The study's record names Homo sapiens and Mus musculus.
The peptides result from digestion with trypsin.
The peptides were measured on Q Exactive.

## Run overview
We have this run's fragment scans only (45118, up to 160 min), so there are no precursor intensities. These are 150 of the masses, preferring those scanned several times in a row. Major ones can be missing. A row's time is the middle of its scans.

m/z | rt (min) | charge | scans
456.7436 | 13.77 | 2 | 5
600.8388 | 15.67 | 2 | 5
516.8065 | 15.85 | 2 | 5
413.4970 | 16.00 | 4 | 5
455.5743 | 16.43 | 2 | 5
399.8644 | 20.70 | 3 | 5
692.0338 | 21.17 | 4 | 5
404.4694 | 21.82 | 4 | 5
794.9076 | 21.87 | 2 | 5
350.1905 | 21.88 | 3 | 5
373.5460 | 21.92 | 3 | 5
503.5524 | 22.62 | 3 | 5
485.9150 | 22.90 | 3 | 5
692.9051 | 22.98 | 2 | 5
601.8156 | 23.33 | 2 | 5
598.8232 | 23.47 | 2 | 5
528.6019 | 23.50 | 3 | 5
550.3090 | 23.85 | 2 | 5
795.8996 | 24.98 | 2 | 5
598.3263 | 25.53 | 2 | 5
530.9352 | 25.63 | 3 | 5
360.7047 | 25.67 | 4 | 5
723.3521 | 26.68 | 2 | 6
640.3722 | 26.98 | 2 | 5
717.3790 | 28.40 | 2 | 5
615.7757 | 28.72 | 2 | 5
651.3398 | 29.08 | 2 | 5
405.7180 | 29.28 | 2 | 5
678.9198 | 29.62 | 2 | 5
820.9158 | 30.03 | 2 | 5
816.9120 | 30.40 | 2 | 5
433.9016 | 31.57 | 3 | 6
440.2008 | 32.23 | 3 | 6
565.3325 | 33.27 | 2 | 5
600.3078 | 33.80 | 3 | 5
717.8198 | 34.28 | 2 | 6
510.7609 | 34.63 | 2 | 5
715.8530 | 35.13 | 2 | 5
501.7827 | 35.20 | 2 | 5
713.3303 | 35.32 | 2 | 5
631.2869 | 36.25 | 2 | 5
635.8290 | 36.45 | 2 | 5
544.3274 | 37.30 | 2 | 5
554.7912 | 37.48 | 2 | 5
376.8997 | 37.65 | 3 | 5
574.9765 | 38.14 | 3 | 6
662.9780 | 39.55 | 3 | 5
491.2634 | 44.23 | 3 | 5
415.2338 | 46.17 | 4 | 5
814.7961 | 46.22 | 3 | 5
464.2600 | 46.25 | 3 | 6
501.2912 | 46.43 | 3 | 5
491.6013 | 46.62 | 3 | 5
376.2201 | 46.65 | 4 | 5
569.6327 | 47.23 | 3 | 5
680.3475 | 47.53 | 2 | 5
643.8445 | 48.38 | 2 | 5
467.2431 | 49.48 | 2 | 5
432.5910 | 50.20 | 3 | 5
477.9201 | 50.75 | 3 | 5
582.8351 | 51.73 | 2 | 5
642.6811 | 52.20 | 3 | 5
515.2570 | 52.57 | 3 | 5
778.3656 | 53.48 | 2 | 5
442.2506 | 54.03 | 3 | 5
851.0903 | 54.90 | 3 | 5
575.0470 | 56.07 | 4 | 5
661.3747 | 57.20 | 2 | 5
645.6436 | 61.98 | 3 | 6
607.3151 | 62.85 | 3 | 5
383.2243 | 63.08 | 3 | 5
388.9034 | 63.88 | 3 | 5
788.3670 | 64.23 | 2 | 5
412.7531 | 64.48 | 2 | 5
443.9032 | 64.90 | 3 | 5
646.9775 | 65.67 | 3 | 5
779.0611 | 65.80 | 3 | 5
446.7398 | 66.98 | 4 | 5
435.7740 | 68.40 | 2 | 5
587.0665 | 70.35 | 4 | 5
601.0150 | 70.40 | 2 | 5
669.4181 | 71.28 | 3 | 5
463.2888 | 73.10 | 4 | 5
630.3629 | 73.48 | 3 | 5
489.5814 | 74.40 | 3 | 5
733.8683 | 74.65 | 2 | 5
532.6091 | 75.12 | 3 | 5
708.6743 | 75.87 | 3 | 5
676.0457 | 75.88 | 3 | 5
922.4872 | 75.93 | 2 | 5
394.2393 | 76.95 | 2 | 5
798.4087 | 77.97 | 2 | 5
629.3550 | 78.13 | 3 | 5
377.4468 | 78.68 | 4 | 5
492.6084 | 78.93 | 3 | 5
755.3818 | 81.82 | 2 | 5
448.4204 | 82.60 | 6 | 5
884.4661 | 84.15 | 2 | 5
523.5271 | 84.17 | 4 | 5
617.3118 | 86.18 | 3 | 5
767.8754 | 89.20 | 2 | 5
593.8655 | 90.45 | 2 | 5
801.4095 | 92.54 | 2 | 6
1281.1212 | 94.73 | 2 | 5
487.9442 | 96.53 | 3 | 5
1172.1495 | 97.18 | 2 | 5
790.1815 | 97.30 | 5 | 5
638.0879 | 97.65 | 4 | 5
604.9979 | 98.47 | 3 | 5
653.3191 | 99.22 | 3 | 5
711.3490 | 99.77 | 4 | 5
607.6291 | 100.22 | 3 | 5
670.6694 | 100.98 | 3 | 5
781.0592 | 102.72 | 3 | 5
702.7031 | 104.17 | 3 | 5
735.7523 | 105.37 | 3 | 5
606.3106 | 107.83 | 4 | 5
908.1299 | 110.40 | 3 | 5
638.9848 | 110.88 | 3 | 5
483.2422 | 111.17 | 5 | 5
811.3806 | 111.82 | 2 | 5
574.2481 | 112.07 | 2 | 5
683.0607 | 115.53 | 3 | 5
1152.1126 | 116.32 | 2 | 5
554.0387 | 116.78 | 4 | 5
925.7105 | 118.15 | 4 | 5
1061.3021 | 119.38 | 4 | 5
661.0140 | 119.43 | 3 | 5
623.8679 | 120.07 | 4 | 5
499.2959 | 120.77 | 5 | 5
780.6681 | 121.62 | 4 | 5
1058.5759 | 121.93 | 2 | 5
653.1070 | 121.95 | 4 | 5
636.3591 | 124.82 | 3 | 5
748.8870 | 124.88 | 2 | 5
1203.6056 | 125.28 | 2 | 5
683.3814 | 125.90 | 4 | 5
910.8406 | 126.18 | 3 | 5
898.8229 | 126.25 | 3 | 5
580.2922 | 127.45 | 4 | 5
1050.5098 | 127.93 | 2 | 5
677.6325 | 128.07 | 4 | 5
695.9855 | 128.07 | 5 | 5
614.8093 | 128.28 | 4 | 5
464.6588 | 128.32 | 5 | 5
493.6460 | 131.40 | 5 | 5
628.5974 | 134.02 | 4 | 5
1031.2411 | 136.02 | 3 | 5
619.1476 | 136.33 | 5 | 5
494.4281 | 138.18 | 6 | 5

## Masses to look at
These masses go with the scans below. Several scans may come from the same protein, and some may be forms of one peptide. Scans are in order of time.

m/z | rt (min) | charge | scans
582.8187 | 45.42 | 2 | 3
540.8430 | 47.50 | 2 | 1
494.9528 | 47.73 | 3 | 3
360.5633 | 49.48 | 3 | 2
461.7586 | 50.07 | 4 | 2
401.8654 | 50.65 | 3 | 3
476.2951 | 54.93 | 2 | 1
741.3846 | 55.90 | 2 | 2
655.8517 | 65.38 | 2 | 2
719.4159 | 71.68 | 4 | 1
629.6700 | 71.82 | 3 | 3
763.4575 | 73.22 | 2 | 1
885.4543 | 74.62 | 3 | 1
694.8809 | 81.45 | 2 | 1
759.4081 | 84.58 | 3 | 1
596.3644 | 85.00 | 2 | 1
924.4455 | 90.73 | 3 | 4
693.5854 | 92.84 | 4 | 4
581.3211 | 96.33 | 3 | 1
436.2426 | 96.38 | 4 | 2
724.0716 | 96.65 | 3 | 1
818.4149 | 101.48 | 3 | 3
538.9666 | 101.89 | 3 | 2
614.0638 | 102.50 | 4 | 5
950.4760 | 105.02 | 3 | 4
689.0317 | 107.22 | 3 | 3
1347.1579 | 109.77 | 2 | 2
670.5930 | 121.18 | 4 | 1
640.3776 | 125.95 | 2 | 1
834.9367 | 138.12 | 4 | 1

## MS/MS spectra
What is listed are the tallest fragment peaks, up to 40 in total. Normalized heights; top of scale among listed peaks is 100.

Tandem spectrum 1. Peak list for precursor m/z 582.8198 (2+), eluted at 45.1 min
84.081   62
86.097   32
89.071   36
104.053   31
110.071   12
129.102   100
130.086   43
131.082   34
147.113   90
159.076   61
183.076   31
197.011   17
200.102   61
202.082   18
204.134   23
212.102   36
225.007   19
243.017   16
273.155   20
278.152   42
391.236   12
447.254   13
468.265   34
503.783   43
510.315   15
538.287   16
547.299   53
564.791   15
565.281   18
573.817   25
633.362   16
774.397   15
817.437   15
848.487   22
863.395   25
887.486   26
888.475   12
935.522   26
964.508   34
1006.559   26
Assignments:
ion	m/z
imm(K-NH3)	84.08
imm(L/I)	86.10
imm(M)	104.05
y1-H2O	129.10
y1-NH3	130.09
a2	131.08
y1	147.11
b2	159.08
b3-H2O	212.10
y2	278.15
y3	391.24
y8++	468.27
y9++	503.78
y10++	547.30
parent-H2O++	573.82
y5	633.36
b8	774.40
y7	848.49
b9	887.49
y8	935.52
y9	1006.56
Top candidate: ASASSKELLMK
ID confidence: very high
Source protein: Elongation factor Ts, mitochondrial (TSFM, P43897)

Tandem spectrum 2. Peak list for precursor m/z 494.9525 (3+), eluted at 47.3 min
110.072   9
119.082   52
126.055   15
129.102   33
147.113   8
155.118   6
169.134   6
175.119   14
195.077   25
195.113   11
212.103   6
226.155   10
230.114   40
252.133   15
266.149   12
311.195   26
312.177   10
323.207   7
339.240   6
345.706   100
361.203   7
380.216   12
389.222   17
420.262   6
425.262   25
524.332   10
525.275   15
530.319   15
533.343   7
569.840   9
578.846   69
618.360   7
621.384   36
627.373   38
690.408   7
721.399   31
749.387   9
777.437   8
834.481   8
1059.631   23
Assignments:
ion	m/z
imm(H)	110.07
y1-H2O	129.10
y1	147.11
b2-H2O	212.10
b2	230.11
internal PPK	323.21
internal PKL	339.24
y7++	361.20
internal PPPK	420.26
y5	525.28
y10++	530.32
internal PPPKL	533.34
y11-H2O++	569.84
y11++	578.85
y12-H2O++	618.36
y12++	627.37
y7	721.40
y8	834.48
y10	1059.63
Top candidate: TQPPPKLPVGPSHK
ID confidence: very high
Source protein: NADH dehydrogenase [ubiquinone] 1 alpha subcomplex subunit 7 (NDUFA7, O95182)

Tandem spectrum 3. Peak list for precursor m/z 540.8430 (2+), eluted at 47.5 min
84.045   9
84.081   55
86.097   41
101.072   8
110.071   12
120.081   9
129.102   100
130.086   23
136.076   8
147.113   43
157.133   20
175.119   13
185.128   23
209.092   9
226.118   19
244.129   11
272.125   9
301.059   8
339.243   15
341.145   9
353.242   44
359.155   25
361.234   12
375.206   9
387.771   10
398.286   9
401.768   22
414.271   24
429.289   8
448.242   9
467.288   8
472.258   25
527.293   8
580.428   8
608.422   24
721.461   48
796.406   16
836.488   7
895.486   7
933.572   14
Assignments:
ion	m/z
imm(K-NH3)	84.08
imm(L/I)	86.10
y1-H2O	129.10
y1-NH3	130.09
y1	147.11
b6++	353.24
y3	375.21
b3	398.29
b7++	401.77
b8++	467.29
y4	472.26
a5	580.43
b5	608.42
b8	933.57
Top candidate: KIRPLPPMK via the M+1 peak
ID confidence: very high
Source protein: Large ribosomal subunit protein uL2m (MRPL2, Q5T653)

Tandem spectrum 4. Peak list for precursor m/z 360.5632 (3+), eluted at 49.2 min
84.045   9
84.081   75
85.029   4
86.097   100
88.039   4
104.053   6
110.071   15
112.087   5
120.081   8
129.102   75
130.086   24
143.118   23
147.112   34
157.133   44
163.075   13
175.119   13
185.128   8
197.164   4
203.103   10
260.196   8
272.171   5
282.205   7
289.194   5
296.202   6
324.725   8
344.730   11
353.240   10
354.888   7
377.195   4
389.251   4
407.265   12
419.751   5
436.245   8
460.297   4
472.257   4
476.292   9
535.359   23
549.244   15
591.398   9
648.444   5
Assignments:
ion	m/z
imm(K-NH3)	84.08
imm(L/I)	86.10
imm(M)	104.05
imm(R-NH3)	112.09
y1-H2O	129.10
y1-NH3	130.09
y1	147.11
b5-NH3++	296.20
b6-NH3++	344.73
b6++	353.24
parent-NH3+++	354.89
y7++	419.75
y4	472.26
y8++	476.29
b5-NH3	591.40
Top candidate: KIRPLPPMK
ID confidence: very high
Source protein: Large ribosomal subunit protein uL2m (MRPL2, Q5T653)

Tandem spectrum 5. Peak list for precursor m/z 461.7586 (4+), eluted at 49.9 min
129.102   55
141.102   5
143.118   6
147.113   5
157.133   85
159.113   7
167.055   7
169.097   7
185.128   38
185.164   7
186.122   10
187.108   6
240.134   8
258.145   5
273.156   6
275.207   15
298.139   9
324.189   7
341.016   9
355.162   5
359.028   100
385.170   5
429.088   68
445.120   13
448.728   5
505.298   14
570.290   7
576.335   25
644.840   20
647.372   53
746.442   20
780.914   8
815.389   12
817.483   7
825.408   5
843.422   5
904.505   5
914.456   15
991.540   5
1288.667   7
Assignments:
ion	m/z
y1-H2O	129.10
internal PA-CO	141.10
y1	147.11
a2	157.13
internal VS-CO	159.11
internal PA	169.10
b2	185.13
internal GK	186.12
internal VS	187.11
internal EK-H2O	240.13
internal EK	258.15
internal SGK	273.16
y2	275.21
internal PAE	298.14
y6++	324.19
internal PAES	385.17
y4	505.30
y5	576.34
y13++	644.84
y6	647.37
y7	746.44
y16++	780.91
y8	817.48
y9	904.51
y10	991.54
y13	1288.67
Top candidate: ALVSGKPAESSAVAATEKK
ID confidence: very high
Source protein: NADH dehydrogenase [ubiquinone] 1 alpha subcomplex subunit 7 (NDUFA7, O95182)

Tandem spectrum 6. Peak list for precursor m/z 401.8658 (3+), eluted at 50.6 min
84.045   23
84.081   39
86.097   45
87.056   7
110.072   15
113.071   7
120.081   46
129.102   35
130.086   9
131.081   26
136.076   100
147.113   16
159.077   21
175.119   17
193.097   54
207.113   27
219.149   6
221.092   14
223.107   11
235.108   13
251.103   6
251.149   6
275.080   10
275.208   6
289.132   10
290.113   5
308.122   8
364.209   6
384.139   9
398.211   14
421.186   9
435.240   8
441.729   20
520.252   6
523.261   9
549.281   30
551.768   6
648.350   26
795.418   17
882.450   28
Assignments:
ion	m/z
imm(K-NH3)	84.08
imm(N)	87.06
imm(F)	120.08
y1-H2O	129.10
y1-NH3	130.09
a2	131.08
imm(Y)	136.08
y1	147.11
b2	159.08
internal GY-CO	193.10
internal SF-CO	207.11
internal GY	221.09
internal YS-CO	223.11
internal SF	235.11
internal YS	251.10
internal NC[Carbamidomethyl]	275.08
y2	275.21
internal C[Carbamidomethyl]K	289.13
internal GYS-H2O	290.11
internal GYS	308.12
y6++	398.21
y3	435.24
y7++	441.73
y8++	523.26
y4	549.28
y9++	551.77
y5	648.35
y6	795.42
y7	882.45
Top candidate: TGYSFVNC[Carbamidomethyl]KK
ID confidence: very high
Source protein: Elongation factor Ts, mitochondrial (TSFM, P43897)

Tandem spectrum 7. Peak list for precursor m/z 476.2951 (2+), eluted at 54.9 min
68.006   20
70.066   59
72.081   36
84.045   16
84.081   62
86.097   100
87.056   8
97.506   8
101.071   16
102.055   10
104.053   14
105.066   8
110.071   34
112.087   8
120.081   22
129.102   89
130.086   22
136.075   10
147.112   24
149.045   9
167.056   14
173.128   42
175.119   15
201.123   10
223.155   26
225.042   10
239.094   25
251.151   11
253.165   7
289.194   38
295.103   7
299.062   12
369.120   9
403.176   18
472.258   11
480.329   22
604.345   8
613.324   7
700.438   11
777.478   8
Relative to scan 4, the neutral mass is about 128.09 Da lighter. Shared peaks include scan 4's y1 and y4. Moved by the same mass, divided by the ion's charge: that scan's b6++ to 289.19 (b5++ here).
Assignments:
ion	m/z
imm(P)	70.07
imm(K-NH3)	84.08
imm(L/I)	86.10
imm(M)	104.05
imm(R-NH3)	112.09
y1-H2O	129.10
y1-NH3	130.09
y1	147.11
b2-NH3	253.17
b5++	289.19
y4	472.26
b4	480.33
Top candidate: IRPLPPMK
ID confidence: high
Source protein: Large ribosomal subunit protein uL2m (MRPL2, Q5T653)

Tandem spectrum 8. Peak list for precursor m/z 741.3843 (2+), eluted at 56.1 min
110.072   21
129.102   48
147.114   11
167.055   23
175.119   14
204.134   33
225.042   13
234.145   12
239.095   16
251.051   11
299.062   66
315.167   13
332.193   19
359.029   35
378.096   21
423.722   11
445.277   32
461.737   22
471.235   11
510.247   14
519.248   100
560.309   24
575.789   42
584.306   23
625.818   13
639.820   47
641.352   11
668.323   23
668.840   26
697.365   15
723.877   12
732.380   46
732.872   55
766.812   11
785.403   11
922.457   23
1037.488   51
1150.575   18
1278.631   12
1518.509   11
Assignments:
ion	m/z
imm(H)	110.07
y1-H2O	129.10
y1	147.11
y2	204.13
y3-NH3	315.17
y3	332.19
y4	445.28
b8++	461.74
b9-H2O++	510.25
b9++	519.25
y5	560.31
b10++	575.79
b11++	639.82
b5	641.35
b12++	668.32
y6	697.37
parent-H2O++	732.38
parent-NH3++	732.87
b7	785.40
b8	922.46
b9	1037.49
b10	1150.58
b11	1278.63
Top candidate: LRNWASGHDLQGK
ID confidence: very high
Source protein: NADH dehydrogenase [ubiquinone] 1 alpha subcomplex subunit 7 (NDUFA7, O95182)

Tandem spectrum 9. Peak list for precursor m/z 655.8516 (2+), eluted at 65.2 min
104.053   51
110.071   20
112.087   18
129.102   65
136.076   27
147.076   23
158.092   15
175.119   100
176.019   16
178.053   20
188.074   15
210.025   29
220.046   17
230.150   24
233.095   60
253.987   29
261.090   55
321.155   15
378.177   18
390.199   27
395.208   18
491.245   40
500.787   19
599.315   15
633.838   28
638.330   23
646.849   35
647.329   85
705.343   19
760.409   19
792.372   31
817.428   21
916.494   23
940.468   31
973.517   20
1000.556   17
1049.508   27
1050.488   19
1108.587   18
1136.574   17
Assignments:
ion	m/z
imm(R-NH3)	112.09
imm(Y)	136.08
y1-NH3	158.09
y1	175.12
y2-NH3	321.16
y3-NH3	378.18
y3	395.21
b5	599.32
parent-H2O++	646.85
parent-NH3++	647.33
b7	817.43
b8	916.49
y8	940.47
b9	973.52
a10	1108.59
b10	1136.57
Top candidate: LTRNNFAVGYR
ID confidence: very high
Source protein: Non-selective voltage-gated ion channel VDAC2 (VDAC2, P45880)
Another precursor seems to contribute: MESGLSDVTKDQ/2 at m/z 655.30, with y1 147.08, b2 261.09, y3 390.20, y4 491.25, y6 705.34, y7 792.37, y10 1049.51

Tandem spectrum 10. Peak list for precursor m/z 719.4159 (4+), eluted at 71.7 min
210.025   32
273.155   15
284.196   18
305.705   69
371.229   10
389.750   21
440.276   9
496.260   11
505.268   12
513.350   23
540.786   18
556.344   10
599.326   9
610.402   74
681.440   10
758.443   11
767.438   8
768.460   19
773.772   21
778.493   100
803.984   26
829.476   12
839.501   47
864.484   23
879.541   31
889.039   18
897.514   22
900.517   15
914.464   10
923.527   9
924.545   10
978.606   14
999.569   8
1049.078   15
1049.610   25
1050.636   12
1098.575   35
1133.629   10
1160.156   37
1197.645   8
Assignments:
ion	m/z
internal SGK	273.16
b3	284.20
y5++	305.71
b4	371.23
y7++	389.75
y8++	440.28
b11-H2O++	505.27
y4	513.35
b12-H2O++	540.79
b6	556.34
b13++	599.33
y5	610.40
y6	681.44
y14++	768.46
y23+++	773.77
y7	778.49
y15++	803.98
y16++	839.50
y26+++	864.48
y8	879.54
y17++	889.04
y27+++	897.51
y18++	924.55
y9	978.61
b22++	1049.08
b12	1098.58
y23++	1160.16
b13	1197.65
Top candidate: ALVSGKPAESSAVAATEKKAVTPAPPIKR
ID confidence: very high
Source protein: NADH dehydrogenase [ubiquinone] 1 alpha subcomplex subunit 7 (NDUFA7, O95182)

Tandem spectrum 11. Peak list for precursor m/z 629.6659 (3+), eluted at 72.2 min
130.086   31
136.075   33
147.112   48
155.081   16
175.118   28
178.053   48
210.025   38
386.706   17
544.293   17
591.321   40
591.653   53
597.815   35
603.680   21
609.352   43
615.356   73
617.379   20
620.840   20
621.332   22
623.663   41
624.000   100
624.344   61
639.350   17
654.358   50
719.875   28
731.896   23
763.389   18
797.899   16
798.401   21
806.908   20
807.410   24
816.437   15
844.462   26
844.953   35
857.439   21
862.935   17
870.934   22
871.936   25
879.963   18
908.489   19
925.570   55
Assignments:
ion	m/z
y1-NH3	130.09
y1	147.11
y10++	544.29
y16+++	591.32
y16+++ 13C	591.65
b11++	597.82
parent-H2O+++	623.66
internal PPSIIM	639.35
b12++	654.36
b13++	719.88
b14++	763.39
b15-H2O++	797.90
b15-NH3++	798.40
b15++	806.91
b15++ 13C	807.41
b16++	870.93
Top candidate: DGRRESVPPSIIMSSQK
ID confidence: high
Source protein: NADH dehydrogenase [ubiquinone] 1 alpha subcomplex subunit 7 (NDUFA7, O95182)

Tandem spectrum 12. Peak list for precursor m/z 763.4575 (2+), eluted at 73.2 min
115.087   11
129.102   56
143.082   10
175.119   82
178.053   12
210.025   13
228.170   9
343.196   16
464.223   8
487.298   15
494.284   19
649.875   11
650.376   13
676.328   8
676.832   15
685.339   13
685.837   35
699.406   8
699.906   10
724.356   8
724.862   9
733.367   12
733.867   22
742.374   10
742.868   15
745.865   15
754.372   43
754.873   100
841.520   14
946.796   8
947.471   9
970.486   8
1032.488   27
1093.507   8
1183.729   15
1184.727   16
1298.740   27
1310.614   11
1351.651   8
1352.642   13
Assignments:
ion	m/z
y1	175.12
b2	228.17
b3	343.20
y4	487.30
y12++	649.88
y12++ 13C	650.38
y13++	699.41
y13++ 13C	699.91
y7	841.52
y12	1298.74
Top candidate: KVN[Deamidated]GTAIIQLPSKR
ID confidence: high
Source protein: Large ribosomal subunit protein uL2m (MRPL2, Q5T653)

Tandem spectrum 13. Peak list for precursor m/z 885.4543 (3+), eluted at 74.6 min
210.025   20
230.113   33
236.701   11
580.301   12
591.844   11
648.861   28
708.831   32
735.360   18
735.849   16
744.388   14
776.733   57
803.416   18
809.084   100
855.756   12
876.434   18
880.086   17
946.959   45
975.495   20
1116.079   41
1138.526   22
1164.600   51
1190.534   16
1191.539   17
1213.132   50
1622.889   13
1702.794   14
Against scan 2, this peptide measures about 1171.51 Da heavier. The peaks in common include that scan's b2. Shifted by that mass, divided by the ion's charge: scan 2's y7++ to 946.96 (y16++ here), y10++ to 1116.08 (y19++ here), y11++ to 1164.60 (y20++ here), y12++ to 1213.13 (y21++ here).
Assignments:
ion	m/z
b2	230.11
y20+++	776.73
y21+++	809.08
y16++	946.96
y19++	1116.08
y20++	1164.60
y9	1190.53
y9 13C	1191.54
y21++	1213.13
Top candidate: TQPPPKLPVGPSHKLSNNYYC[Carbamidomethyl]TR
ID confidence: low
Source protein: NADH dehydrogenase [ubiquinone] 1 alpha subcomplex subunit 7 (NDUFA7, O95182), if the peptide is right

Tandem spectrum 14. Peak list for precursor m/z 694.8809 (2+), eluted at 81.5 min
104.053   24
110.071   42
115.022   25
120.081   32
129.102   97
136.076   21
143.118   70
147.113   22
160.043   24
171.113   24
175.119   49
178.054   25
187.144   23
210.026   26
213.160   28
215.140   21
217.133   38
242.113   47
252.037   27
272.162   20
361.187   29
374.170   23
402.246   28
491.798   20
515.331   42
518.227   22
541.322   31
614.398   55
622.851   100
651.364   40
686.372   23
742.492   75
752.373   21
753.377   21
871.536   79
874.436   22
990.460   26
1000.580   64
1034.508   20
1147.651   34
Assignments:
ion	m/z
imm(F)	120.08
y1	175.12
internal VI	213.16
b3	242.11
internal PFE	374.17
y3	402.25
y4	515.33
b5	518.23
y5	614.40
y10++	622.85
y11++	651.36
parent-NH3++	686.37
y6	742.49
y7	871.54
b8	874.44
y8	1000.58
y9	1147.65
Top candidate: SGPFEEKVIQVR
ID confidence: very high
Source protein: Large ribosomal subunit protein uL2m (MRPL2, Q5T653)

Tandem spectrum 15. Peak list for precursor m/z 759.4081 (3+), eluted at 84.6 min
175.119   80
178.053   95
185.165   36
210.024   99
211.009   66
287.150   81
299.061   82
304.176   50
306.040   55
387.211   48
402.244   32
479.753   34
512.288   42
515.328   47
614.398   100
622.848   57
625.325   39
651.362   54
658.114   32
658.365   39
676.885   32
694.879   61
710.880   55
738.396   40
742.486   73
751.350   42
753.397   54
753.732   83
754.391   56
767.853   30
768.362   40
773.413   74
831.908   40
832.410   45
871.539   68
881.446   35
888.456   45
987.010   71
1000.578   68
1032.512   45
Against scan 14, this peptide measures about 887.46 Da heavier. Recurring here: scan 14's y3, y4, y5, y6, y7, y8, y10++ and y11++.
Assignments:
ion	m/z
y1	175.12
b2-NH3	287.15
b2	304.18
y3	402.24
y4	515.33
y5	614.40
y10++	622.85
y11++	651.36
y12++	694.88
y6	742.49
parent-H2O+++	753.40
parent-NH3+++	753.73
b13++	767.85
b14++	831.91
b14++ 13C	832.41
y7	871.54
b15++	881.45
b7	888.46
y17++	987.01
y8	1000.58
b9	1032.51
Top candidate: FRPEETKSGPFEEKVIQVR
ID confidence: very high
Source protein: Large ribosomal subunit protein uL2m (MRPL2, Q5T653)

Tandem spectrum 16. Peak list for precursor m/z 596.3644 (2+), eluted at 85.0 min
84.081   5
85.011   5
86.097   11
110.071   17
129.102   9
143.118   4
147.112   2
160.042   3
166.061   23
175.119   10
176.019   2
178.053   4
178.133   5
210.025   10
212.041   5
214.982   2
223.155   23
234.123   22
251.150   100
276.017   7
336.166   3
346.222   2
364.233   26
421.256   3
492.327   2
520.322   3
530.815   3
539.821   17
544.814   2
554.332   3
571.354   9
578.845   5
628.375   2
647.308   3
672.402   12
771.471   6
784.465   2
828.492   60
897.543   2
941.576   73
Assignments:
ion	m/z
imm(L/I)	86.10
imm(H)	110.07
y1	175.12
a2	223.16
b2	251.15
b3-H2O	346.22
b3	364.23
y9-H2O++	530.82
y9++	539.82
y7	828.49
y8	941.58
Top candidate: LHLTLPQTLR
ID confidence: moderate

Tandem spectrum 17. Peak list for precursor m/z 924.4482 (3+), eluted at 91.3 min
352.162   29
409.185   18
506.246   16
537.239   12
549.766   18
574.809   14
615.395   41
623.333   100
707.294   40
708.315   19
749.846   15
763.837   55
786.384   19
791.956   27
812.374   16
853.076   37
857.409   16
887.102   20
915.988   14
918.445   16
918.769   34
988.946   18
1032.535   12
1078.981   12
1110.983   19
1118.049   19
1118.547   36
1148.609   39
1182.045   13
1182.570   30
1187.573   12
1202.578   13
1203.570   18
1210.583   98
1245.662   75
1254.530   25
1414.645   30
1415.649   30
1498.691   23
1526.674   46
Assignments:
ion	m/z
b3	352.16
b4	409.19
b5	537.24
y11++	574.81
y6	615.40
y12++	623.33
b12++	707.29
b13++	763.84
b14++	812.37
y23+++	853.08
parent-H2O+++	918.45
parent-NH3+++	918.77
b19++	1078.98
y20++	1118.05
y20++ 13C	1118.55
y11	1148.61
y22++	1210.58
y12	1245.66
b13	1526.67
Top candidate: [Acetyl]-ATHGQTC[Carbamidomethyl]ARPMC[Carbamidomethyl]IPPSYADLGKAAR
ID confidence: high
Source protein: Non-selective voltage-gated ion channel VDAC2 (VDAC2, P45880)

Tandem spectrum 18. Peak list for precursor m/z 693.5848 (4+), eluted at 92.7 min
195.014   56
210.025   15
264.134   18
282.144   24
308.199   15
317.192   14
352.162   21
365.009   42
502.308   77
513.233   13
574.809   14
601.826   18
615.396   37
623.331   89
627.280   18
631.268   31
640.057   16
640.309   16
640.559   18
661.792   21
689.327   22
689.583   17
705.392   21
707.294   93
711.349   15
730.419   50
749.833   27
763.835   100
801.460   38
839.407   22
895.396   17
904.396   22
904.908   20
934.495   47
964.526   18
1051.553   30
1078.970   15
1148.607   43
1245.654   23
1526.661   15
The same neutral mass as scan 17, at another charge. The peaks in common include scan 17's b13, b13++, b19++, y6, y11, y11++, y12 and y12++.
Assignments:
ion	m/z
internal PPS-H2O	264.13
internal PPS	282.14
y6++	308.20
y3	317.19
b3	352.16
y5	502.31
b9++	513.23
y11++	574.81
y6	615.40
y12++	623.33
b11++	627.28
internal PPSYAD	631.27
y23++++	640.06
y23++++ 13C	640.31
y23++++ 13C2	640.56
parent-NH3++++	689.33
parent-NH3++++ 13C	689.58
b12++	707.29
y7	730.42
b13++	763.84
y8	801.46
b16-H2O++	895.40
b16++	904.40
y9	964.53
y10	1051.55
b19++	1078.97
y11	1148.61
y12	1245.65
b13	1526.66
Top candidate: [Acetyl]-ATHGQTC[Carbamidomethyl]ARPMC[Carbamidomethyl]IPPSYADLGKAAR
ID confidence: very high
Source protein: Non-selective voltage-gated ion channel VDAC2 (VDAC2, P45880)

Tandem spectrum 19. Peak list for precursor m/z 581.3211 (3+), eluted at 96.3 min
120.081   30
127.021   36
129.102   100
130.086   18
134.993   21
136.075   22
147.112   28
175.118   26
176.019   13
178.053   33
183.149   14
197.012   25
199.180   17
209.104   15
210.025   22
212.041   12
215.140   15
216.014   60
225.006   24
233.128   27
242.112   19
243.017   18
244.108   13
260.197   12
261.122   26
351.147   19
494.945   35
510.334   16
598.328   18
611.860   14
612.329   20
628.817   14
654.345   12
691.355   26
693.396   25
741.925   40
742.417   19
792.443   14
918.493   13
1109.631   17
Assignments:
ion	m/z
y1-H2O	129.10
y1-NH3	130.09
imm(Y)	136.08
y1	147.11
b3-H2O	242.11
y2	260.20
y12+++	494.95
y4	510.33
y10++	611.86
y11++	693.40
y12++	741.93
y13++	792.44
y9	1109.63
Top candidate: ASTPYIEKQVDHLIK
ID confidence: very high
Source protein: FAST kinase domain-containing protein 4 (TBRG4, Q969Z0)

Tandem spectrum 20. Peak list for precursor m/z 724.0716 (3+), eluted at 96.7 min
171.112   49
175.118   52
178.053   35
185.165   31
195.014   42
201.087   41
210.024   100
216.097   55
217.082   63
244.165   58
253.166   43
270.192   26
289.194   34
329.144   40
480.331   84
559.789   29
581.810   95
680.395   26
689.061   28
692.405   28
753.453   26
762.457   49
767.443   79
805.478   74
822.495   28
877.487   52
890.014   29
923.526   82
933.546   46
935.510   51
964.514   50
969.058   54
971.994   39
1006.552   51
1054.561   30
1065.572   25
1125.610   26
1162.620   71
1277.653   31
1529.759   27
Assignments:
ion	m/z
b3-H2O++	175.12
y2-H2O	216.10
y2-NH3	217.08
b2-NH3	253.17
b2	270.19
b5++	289.19
b4	480.33
b13-H2O++	753.45
b13++	762.46
b7	805.48
b16++	890.01
b17++	933.55
b18++	969.06
Top candidate: IRPLPPMKSYVKLPSASAQS
ID confidence: high
Source protein: Large ribosomal subunit protein uL2m (MRPL2, Q5T653)
Another precursor seems to contribute: TKDGKLPFC[Carbamidomethyl]AMGVSSVIHPK/3 at m/z 724.71, with y2 244.17, y7 767.44, y9 923.53, y11 1125.61, y14 1529.76

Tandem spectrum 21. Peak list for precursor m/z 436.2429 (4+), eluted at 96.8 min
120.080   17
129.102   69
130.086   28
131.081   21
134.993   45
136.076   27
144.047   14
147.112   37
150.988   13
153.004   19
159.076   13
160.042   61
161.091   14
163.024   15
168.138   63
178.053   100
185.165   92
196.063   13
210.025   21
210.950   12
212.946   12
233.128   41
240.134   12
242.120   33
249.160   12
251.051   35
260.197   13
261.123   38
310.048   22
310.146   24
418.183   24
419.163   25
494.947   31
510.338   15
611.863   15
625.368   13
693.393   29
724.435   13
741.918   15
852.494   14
Same neutral mass as scan 19, in a different charge state and at about the same time. The peaks in common include scan 19's y1, y2, y4, y10++, y11++, y12++ and y12+++.
Assignments:
ion	m/z
y1-H2O	129.10
y1-NH3	130.09
a2	131.08
imm(Y)	136.08
y1	147.11
b2	159.08
y2	260.20
y12+++	494.95
y4	510.34
y10++	611.86
y5	625.37
y11++	693.39
y6	724.44
y12++	741.92
y7	852.49
Top candidate: ASTPYIEKQVDHLIK
ID confidence: very high
Source protein: FAST kinase domain-containing protein 4 (TBRG4, Q969Z0)

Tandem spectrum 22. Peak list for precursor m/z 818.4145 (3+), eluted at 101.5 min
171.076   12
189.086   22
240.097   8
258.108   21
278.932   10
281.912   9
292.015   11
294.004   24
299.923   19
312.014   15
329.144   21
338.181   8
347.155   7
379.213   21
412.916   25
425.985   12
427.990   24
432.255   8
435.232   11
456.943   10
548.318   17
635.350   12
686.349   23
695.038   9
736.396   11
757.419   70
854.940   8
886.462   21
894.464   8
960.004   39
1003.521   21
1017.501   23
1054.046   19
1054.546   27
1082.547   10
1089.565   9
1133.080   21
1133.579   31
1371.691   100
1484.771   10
Assignments:
ion	m/z
b2-H2O	171.08
b2	189.09
b3-H2O	258.11
b4-H2O	329.14
internal ISH	338.18
b4	347.16
y6++	379.21
y3	432.26
internal PISH	435.23
internal PISHL	548.32
y12++	686.35
y6	757.42
y15++	854.94
y7	886.46
y17++	960.00
y18++	1003.52
y8	1017.50
y19++	1054.05
a11	1054.55
b11	1082.55
y20++	1089.57
y21++	1133.08
y21++ 13C	1133.58
y12	1371.69
y13	1484.77
Top candidate: TSSATSPISHLPGSLMEPVEKER
ID confidence: very high
Source protein: FAST kinase domain-containing protein 4 (TBRG4, Q969Z0)

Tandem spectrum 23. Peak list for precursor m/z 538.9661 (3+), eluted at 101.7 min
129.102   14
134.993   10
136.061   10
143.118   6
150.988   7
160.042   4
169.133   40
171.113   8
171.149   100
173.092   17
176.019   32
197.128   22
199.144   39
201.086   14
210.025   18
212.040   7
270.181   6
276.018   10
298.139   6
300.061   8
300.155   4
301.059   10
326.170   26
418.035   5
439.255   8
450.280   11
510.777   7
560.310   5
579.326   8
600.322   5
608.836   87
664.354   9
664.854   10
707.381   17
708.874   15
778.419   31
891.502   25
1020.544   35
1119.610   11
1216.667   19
Assignments:
ion	m/z
y1-H2O	129.10
internal VA-CO	143.12
internal PV-CO	169.13
internal VA	171.11
a2	171.15
internal AE-CO	173.09
internal PV	197.13
b2	199.14
internal AE	201.09
b3	270.18
internal AEP	298.14
internal VAE	300.16
internal EPV	326.17
internal PVEL	439.26
y3	450.28
y8++	510.78
y9++	560.31
y4	579.33
y10-NH3++	600.32
y10++	608.84
y11-H2O++	664.35
y11-H2O++ 13C	664.85
y5	707.38
y12++	708.87
y6	778.42
y7	891.50
y8	1020.54
y9	1119.61
y10	1216.67
Top candidate: VVAEPVELAQEFRK
ID confidence: very high
Source protein: NADH dehydrogenase [ubiquinone] iron-sulfur protein 3, mitochondrial (NDUFS3, O75489)

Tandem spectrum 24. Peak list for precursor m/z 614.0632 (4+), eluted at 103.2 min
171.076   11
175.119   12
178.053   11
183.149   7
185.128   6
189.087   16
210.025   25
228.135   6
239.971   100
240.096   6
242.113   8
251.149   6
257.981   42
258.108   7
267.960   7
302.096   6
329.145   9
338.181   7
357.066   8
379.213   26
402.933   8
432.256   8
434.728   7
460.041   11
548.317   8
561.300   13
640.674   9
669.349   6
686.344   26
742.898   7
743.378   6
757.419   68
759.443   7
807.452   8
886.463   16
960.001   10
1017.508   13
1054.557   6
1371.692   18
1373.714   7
The same neutral mass as scan 22, at another charge, but 2 min later. Shared peaks include that scan's y3, y6, y6++, y7, y8, y12, y12++ and y17++.
Assignments:
ion	m/z
b2-H2O	171.08
y1	175.12
b2	189.09
internal PGS	242.11
internal HL	251.15
b3-H2O	258.11
b4-H2O	329.15
internal ISH	338.18
y6++	379.21
y3	432.26
y7-H2O++	434.73
internal PISHL	548.32
y4	561.30
y18+++	669.35
y12++	686.34
y13++	742.90
y6	757.42
y7	886.46
y17++	960.00
y8	1017.51
y12	1371.69
Top candidate: TSSATSPISHLPGSLMEPVEKER
ID confidence: very high
Source protein: FAST kinase domain-containing protein 4 (TBRG4, Q969Z0)

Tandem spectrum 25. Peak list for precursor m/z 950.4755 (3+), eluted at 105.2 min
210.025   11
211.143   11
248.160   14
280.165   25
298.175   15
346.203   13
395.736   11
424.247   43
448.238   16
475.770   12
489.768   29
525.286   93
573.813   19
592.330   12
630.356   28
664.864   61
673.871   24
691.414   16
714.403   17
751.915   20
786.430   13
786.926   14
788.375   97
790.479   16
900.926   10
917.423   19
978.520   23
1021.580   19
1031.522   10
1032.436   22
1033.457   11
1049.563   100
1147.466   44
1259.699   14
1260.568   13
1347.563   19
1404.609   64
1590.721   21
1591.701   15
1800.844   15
Assignments:
ion	m/z
internal PL	211.14
y2	248.16
internal PLS-H2O	280.17
internal PLS	298.18
b6++	346.20
b7++	395.74
b8++	424.25
y4	448.24
b9++	489.77
b10++	525.29
b11++	573.81
b5	592.33
b12++	630.36
b13-H2O++	664.86
b13++	673.87
b14-H2O++	714.40
b15++	751.92
b16-H2O++	786.43
b16-NH3++	786.93
y8	788.38
y18++	900.93
y9	917.42
b9	978.52
b20++	1031.52
y10	1032.44
b10	1049.56
y11	1147.47
b12	1259.70
y12	1260.57
y14	1404.61
y16	1590.72
y18	1800.84
Top candidate: RLGQHVVGMAPLSVGSLDDEPGGEAETK
ID confidence: very high
Source protein: Elongation factor Ts, mitochondrial (TSFM, P43897)

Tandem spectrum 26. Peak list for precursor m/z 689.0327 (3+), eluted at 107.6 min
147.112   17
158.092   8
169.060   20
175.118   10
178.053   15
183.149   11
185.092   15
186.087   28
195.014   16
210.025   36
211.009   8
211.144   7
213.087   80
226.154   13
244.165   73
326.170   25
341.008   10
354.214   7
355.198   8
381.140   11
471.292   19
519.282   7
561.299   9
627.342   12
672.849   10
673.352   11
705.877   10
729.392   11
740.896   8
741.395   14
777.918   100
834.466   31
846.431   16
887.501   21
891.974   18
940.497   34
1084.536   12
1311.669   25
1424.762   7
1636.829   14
Assignments:
ion	m/z
y1	147.11
a2	158.09
b2-NH3	169.06
internal LP-CO	183.15
internal PD-CO	185.09
b2	186.09
internal LP	211.14
internal PD	213.09
y2-H2O	226.15
y2	244.17
internal PDL	326.17
y3-H2O	354.21
y3-NH3	355.20
b4-NH3	381.14
y4	471.29
y11++	672.85
y6	673.35
y12++	729.39
y13++	777.92
b8	834.47
y15++	891.97
y16++	940.50
Top candidate: ANPDLPILIREC[Carbamidomethyl]SDVQPK
ID confidence: very high
Source protein: NADH dehydrogenase [ubiquinone] 1 alpha subcomplex subunit 2 (NDUFA2, O43678)

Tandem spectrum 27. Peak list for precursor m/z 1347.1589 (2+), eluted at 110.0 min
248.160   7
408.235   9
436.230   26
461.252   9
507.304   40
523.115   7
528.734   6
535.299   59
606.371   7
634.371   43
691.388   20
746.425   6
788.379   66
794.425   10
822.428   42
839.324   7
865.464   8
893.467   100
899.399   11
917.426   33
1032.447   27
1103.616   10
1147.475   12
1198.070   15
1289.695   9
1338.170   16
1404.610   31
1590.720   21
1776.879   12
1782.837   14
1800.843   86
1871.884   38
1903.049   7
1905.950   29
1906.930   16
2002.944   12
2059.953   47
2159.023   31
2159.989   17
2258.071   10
Compared with scan 25, the neutral mass is about 156.10 Da lighter. Recurring here: scan 25's y2, y8, y9, y10, y11, y14, y16 and y18. Moved by the same mass: that scan's b5 to 436.23 (b4 here), b9 to 822.43 (b8 here), b10 to 893.47 (b9 here), b12 to 1103.62 (b11 here).
Assignments:
ion	m/z
y2	248.16
a4	408.24
b4	436.23
a5	507.30
b5	535.30
a6	606.37
b6	634.37
b7	691.39
y8	788.38
b8	822.43
b9	893.47
y9-H2O	899.40
y9	917.43
y10	1032.45
b11	1103.62
y11	1147.48
y24++	1198.07
b13	1289.70
parent-H2O++	1338.17
y14	1404.61
y16	1590.72
b18	1776.88
y18-H2O	1782.84
y18	1800.84
y19	1871.88
b19	1905.95
y20	2002.94
y21	2059.95
y22	2159.02
y23	2258.07
Top candidate: LGQHVVGMAPLSVGSLDDEPGGEAETK
ID confidence: very high
Source protein: Elongation factor Ts, mitochondrial (TSFM, P43897)

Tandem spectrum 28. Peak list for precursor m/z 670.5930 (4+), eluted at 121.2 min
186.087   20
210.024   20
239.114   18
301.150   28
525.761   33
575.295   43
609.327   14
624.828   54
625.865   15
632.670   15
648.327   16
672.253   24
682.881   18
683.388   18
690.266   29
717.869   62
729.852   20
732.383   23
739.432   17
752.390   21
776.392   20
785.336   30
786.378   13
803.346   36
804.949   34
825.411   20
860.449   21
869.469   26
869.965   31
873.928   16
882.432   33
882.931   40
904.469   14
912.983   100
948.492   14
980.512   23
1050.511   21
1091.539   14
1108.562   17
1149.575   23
Assignments:
ion	m/z
b3	301.15
b12++	648.33
b13++	729.85
y6	752.39
y15-H2O++	869.97
y8	980.51
y9-NH3	1091.54
y9	1108.56
Top candidate: KGDPHEMKITSAYLQDIENAYKK
ID confidence: high
Source protein: NADH dehydrogenase [ubiquinone] 1 alpha subcomplex subunit 10, mitochondrial (NDUFA10, O95299)

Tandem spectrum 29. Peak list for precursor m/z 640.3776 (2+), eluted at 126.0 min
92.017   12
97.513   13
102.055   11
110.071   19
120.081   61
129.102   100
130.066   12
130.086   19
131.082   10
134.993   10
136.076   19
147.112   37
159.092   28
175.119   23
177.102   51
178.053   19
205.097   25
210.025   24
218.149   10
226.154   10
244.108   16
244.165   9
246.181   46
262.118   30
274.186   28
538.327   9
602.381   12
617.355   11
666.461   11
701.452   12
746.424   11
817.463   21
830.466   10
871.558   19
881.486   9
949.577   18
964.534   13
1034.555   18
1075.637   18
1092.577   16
Assignments:
ion	m/z
imm(F)	120.08
y1-H2O	129.10
y1-NH3	130.09
y1	147.11
a2	177.10
b2	205.10
b3-H2O	244.11
y2	246.18
b3	262.12
y10++	538.33
y5	602.38
y6	701.45
y8	871.56
b10	1034.56
y10	1075.64
Top candidate: GFGFGLVKLDVK
ID confidence: high
Source protein: Non-selective voltage-gated ion channel VDAC2 (VDAC2, P45880)

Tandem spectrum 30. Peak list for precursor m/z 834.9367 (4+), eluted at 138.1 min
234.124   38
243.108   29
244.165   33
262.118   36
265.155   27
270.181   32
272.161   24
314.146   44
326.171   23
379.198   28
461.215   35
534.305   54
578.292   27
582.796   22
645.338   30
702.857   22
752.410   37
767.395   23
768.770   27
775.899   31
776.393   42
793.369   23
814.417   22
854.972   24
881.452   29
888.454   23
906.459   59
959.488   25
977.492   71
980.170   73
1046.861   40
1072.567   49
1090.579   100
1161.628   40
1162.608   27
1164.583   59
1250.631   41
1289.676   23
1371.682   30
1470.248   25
Assignments:
ion	m/z
b3	270.18
internal EPV	326.17
y4	534.31
y9++	582.80
y6	752.41
y7	881.45
y24+++	980.17
y26+++	1046.86
y9	1164.58
y20++	1250.63
y22++	1371.68
Top candidate: VVAEPVELAQEFRKFDLNSPWEAFPVYR
ID confidence: high
Source protein: NADH dehydrogenase [ubiquinone] iron-sulfur protein 3, mitochondrial (NDUFS3, O75489)

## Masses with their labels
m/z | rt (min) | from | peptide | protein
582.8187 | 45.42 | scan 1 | ASASSKELLMK | TSFM
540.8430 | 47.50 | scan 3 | KIRPLPPMK via the M+1 peak | MRPL2
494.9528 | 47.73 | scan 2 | TQPPPKLPVGPSHK | NDUFA7
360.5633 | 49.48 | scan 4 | KIRPLPPMK | MRPL2
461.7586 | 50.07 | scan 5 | ALVSGKPAESSAVAATEKK | NDUFA7
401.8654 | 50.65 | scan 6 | TGYSFVNC[Carbamidomethyl]KK | TSFM
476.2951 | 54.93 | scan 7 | IRPLPPMK | MRPL2
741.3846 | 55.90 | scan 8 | LRNWASGHDLQGK | NDUFA7
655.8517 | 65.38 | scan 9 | LTRNNFAVGYR | VDAC2
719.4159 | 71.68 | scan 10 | ALVSGKPAESSAVAATEKKAVTPAPPIKR | NDUFA7
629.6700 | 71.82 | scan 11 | DGRRESVPPSIIMSSQK | NDUFA7
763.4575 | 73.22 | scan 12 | KVN[Deamidated]GTAIIQLPSKR | MRPL2
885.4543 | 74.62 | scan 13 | TQPPPKLPVGPSHKLSNNYYC[Carbamidomethyl]TR (uncertain) | NDUFA7, if the peptide is right
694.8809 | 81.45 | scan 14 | SGPFEEKVIQVR | MRPL2
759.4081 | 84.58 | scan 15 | FRPEETKSGPFEEKVIQVR | MRPL2
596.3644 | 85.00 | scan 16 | LHLTLPQTLR (uncertain) | -
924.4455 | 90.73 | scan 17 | [Acetyl]-ATHGQTC[Carbamidomethyl]ARPMC[Carbamidomethyl]IPPSYADLGKAAR | VDAC2
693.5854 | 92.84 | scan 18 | [Acetyl]-ATHGQTC[Carbamidomethyl]ARPMC[Carbamidomethyl]IPPSYADLGKAAR | VDAC2
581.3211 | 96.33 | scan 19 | ASTPYIEKQVDHLIK | TBRG4
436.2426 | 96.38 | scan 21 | ASTPYIEKQVDHLIK | TBRG4
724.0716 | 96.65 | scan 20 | IRPLPPMKSYVKLPSASAQS | MRPL2
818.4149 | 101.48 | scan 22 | TSSATSPISHLPGSLMEPVEKER | TBRG4
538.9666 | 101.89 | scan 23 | VVAEPVELAQEFRK | NDUFS3
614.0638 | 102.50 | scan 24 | TSSATSPISHLPGSLMEPVEKER | TBRG4
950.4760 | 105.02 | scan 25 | RLGQHVVGMAPLSVGSLDDEPGGEAETK | TSFM
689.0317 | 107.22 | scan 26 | ANPDLPILIREC[Carbamidomethyl]SDVQPK | NDUFA2
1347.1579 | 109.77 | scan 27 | LGQHVVGMAPLSVGSLDDEPGGEAETK | TSFM
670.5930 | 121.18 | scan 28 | KGDPHEMKITSAYLQDIENAYKK | NDUFA10
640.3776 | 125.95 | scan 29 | GFGFGLVKLDVK | VDAC2
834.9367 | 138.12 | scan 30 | VVAEPVELAQEFRKFDLNSPWEAFPVYR | NDUFS3

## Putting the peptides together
- Scans 1, 6, 25 and 27: 4 peptides of Elongation factor Ts, mitochondrial (TSFM, P43897). These scans cover residues 42-52, 57-66 and 255-282 of its 325 residues.
- Scans 2, 5, 8, 10 and 11: 5 peptides of NADH dehydrogenase [ubiquinone] 1 alpha subcomplex subunit 7 (NDUFA7, O95182). These scans cover residues 11-23, 35-48 and 58-103 of its 113 residues. Scan 13 may belong here too.
- Scans 3, 4, 7, 12, 14, 15 and 20: 6 peptides of Large ribosomal subunit protein uL2m (MRPL2, Q5T653). These scans cover residues 112-130, 219-232 and 285-305 of its 305 residues.
- Scans 9, 17, 18 and 29: 3 peptides of Non-selective voltage-gated ion channel VDAC2 (VDAC2, P45880). These scans cover residues 2-26, 32-43 and 175-185 of its 294 residues.
- Scans 19, 21, 22 and 24: 2 peptides of FAST kinase domain-containing protein 4 (TBRG4, Q969Z0). These scans cover residues 40-77 of its 631 residues.
- Scans 23 and 30: 2 peptides of NADH dehydrogenase [ubiquinone] iron-sulfur protein 3, mitochondrial (NDUFS3, O75489). These scans cover residues 219-246 of its 264 residues.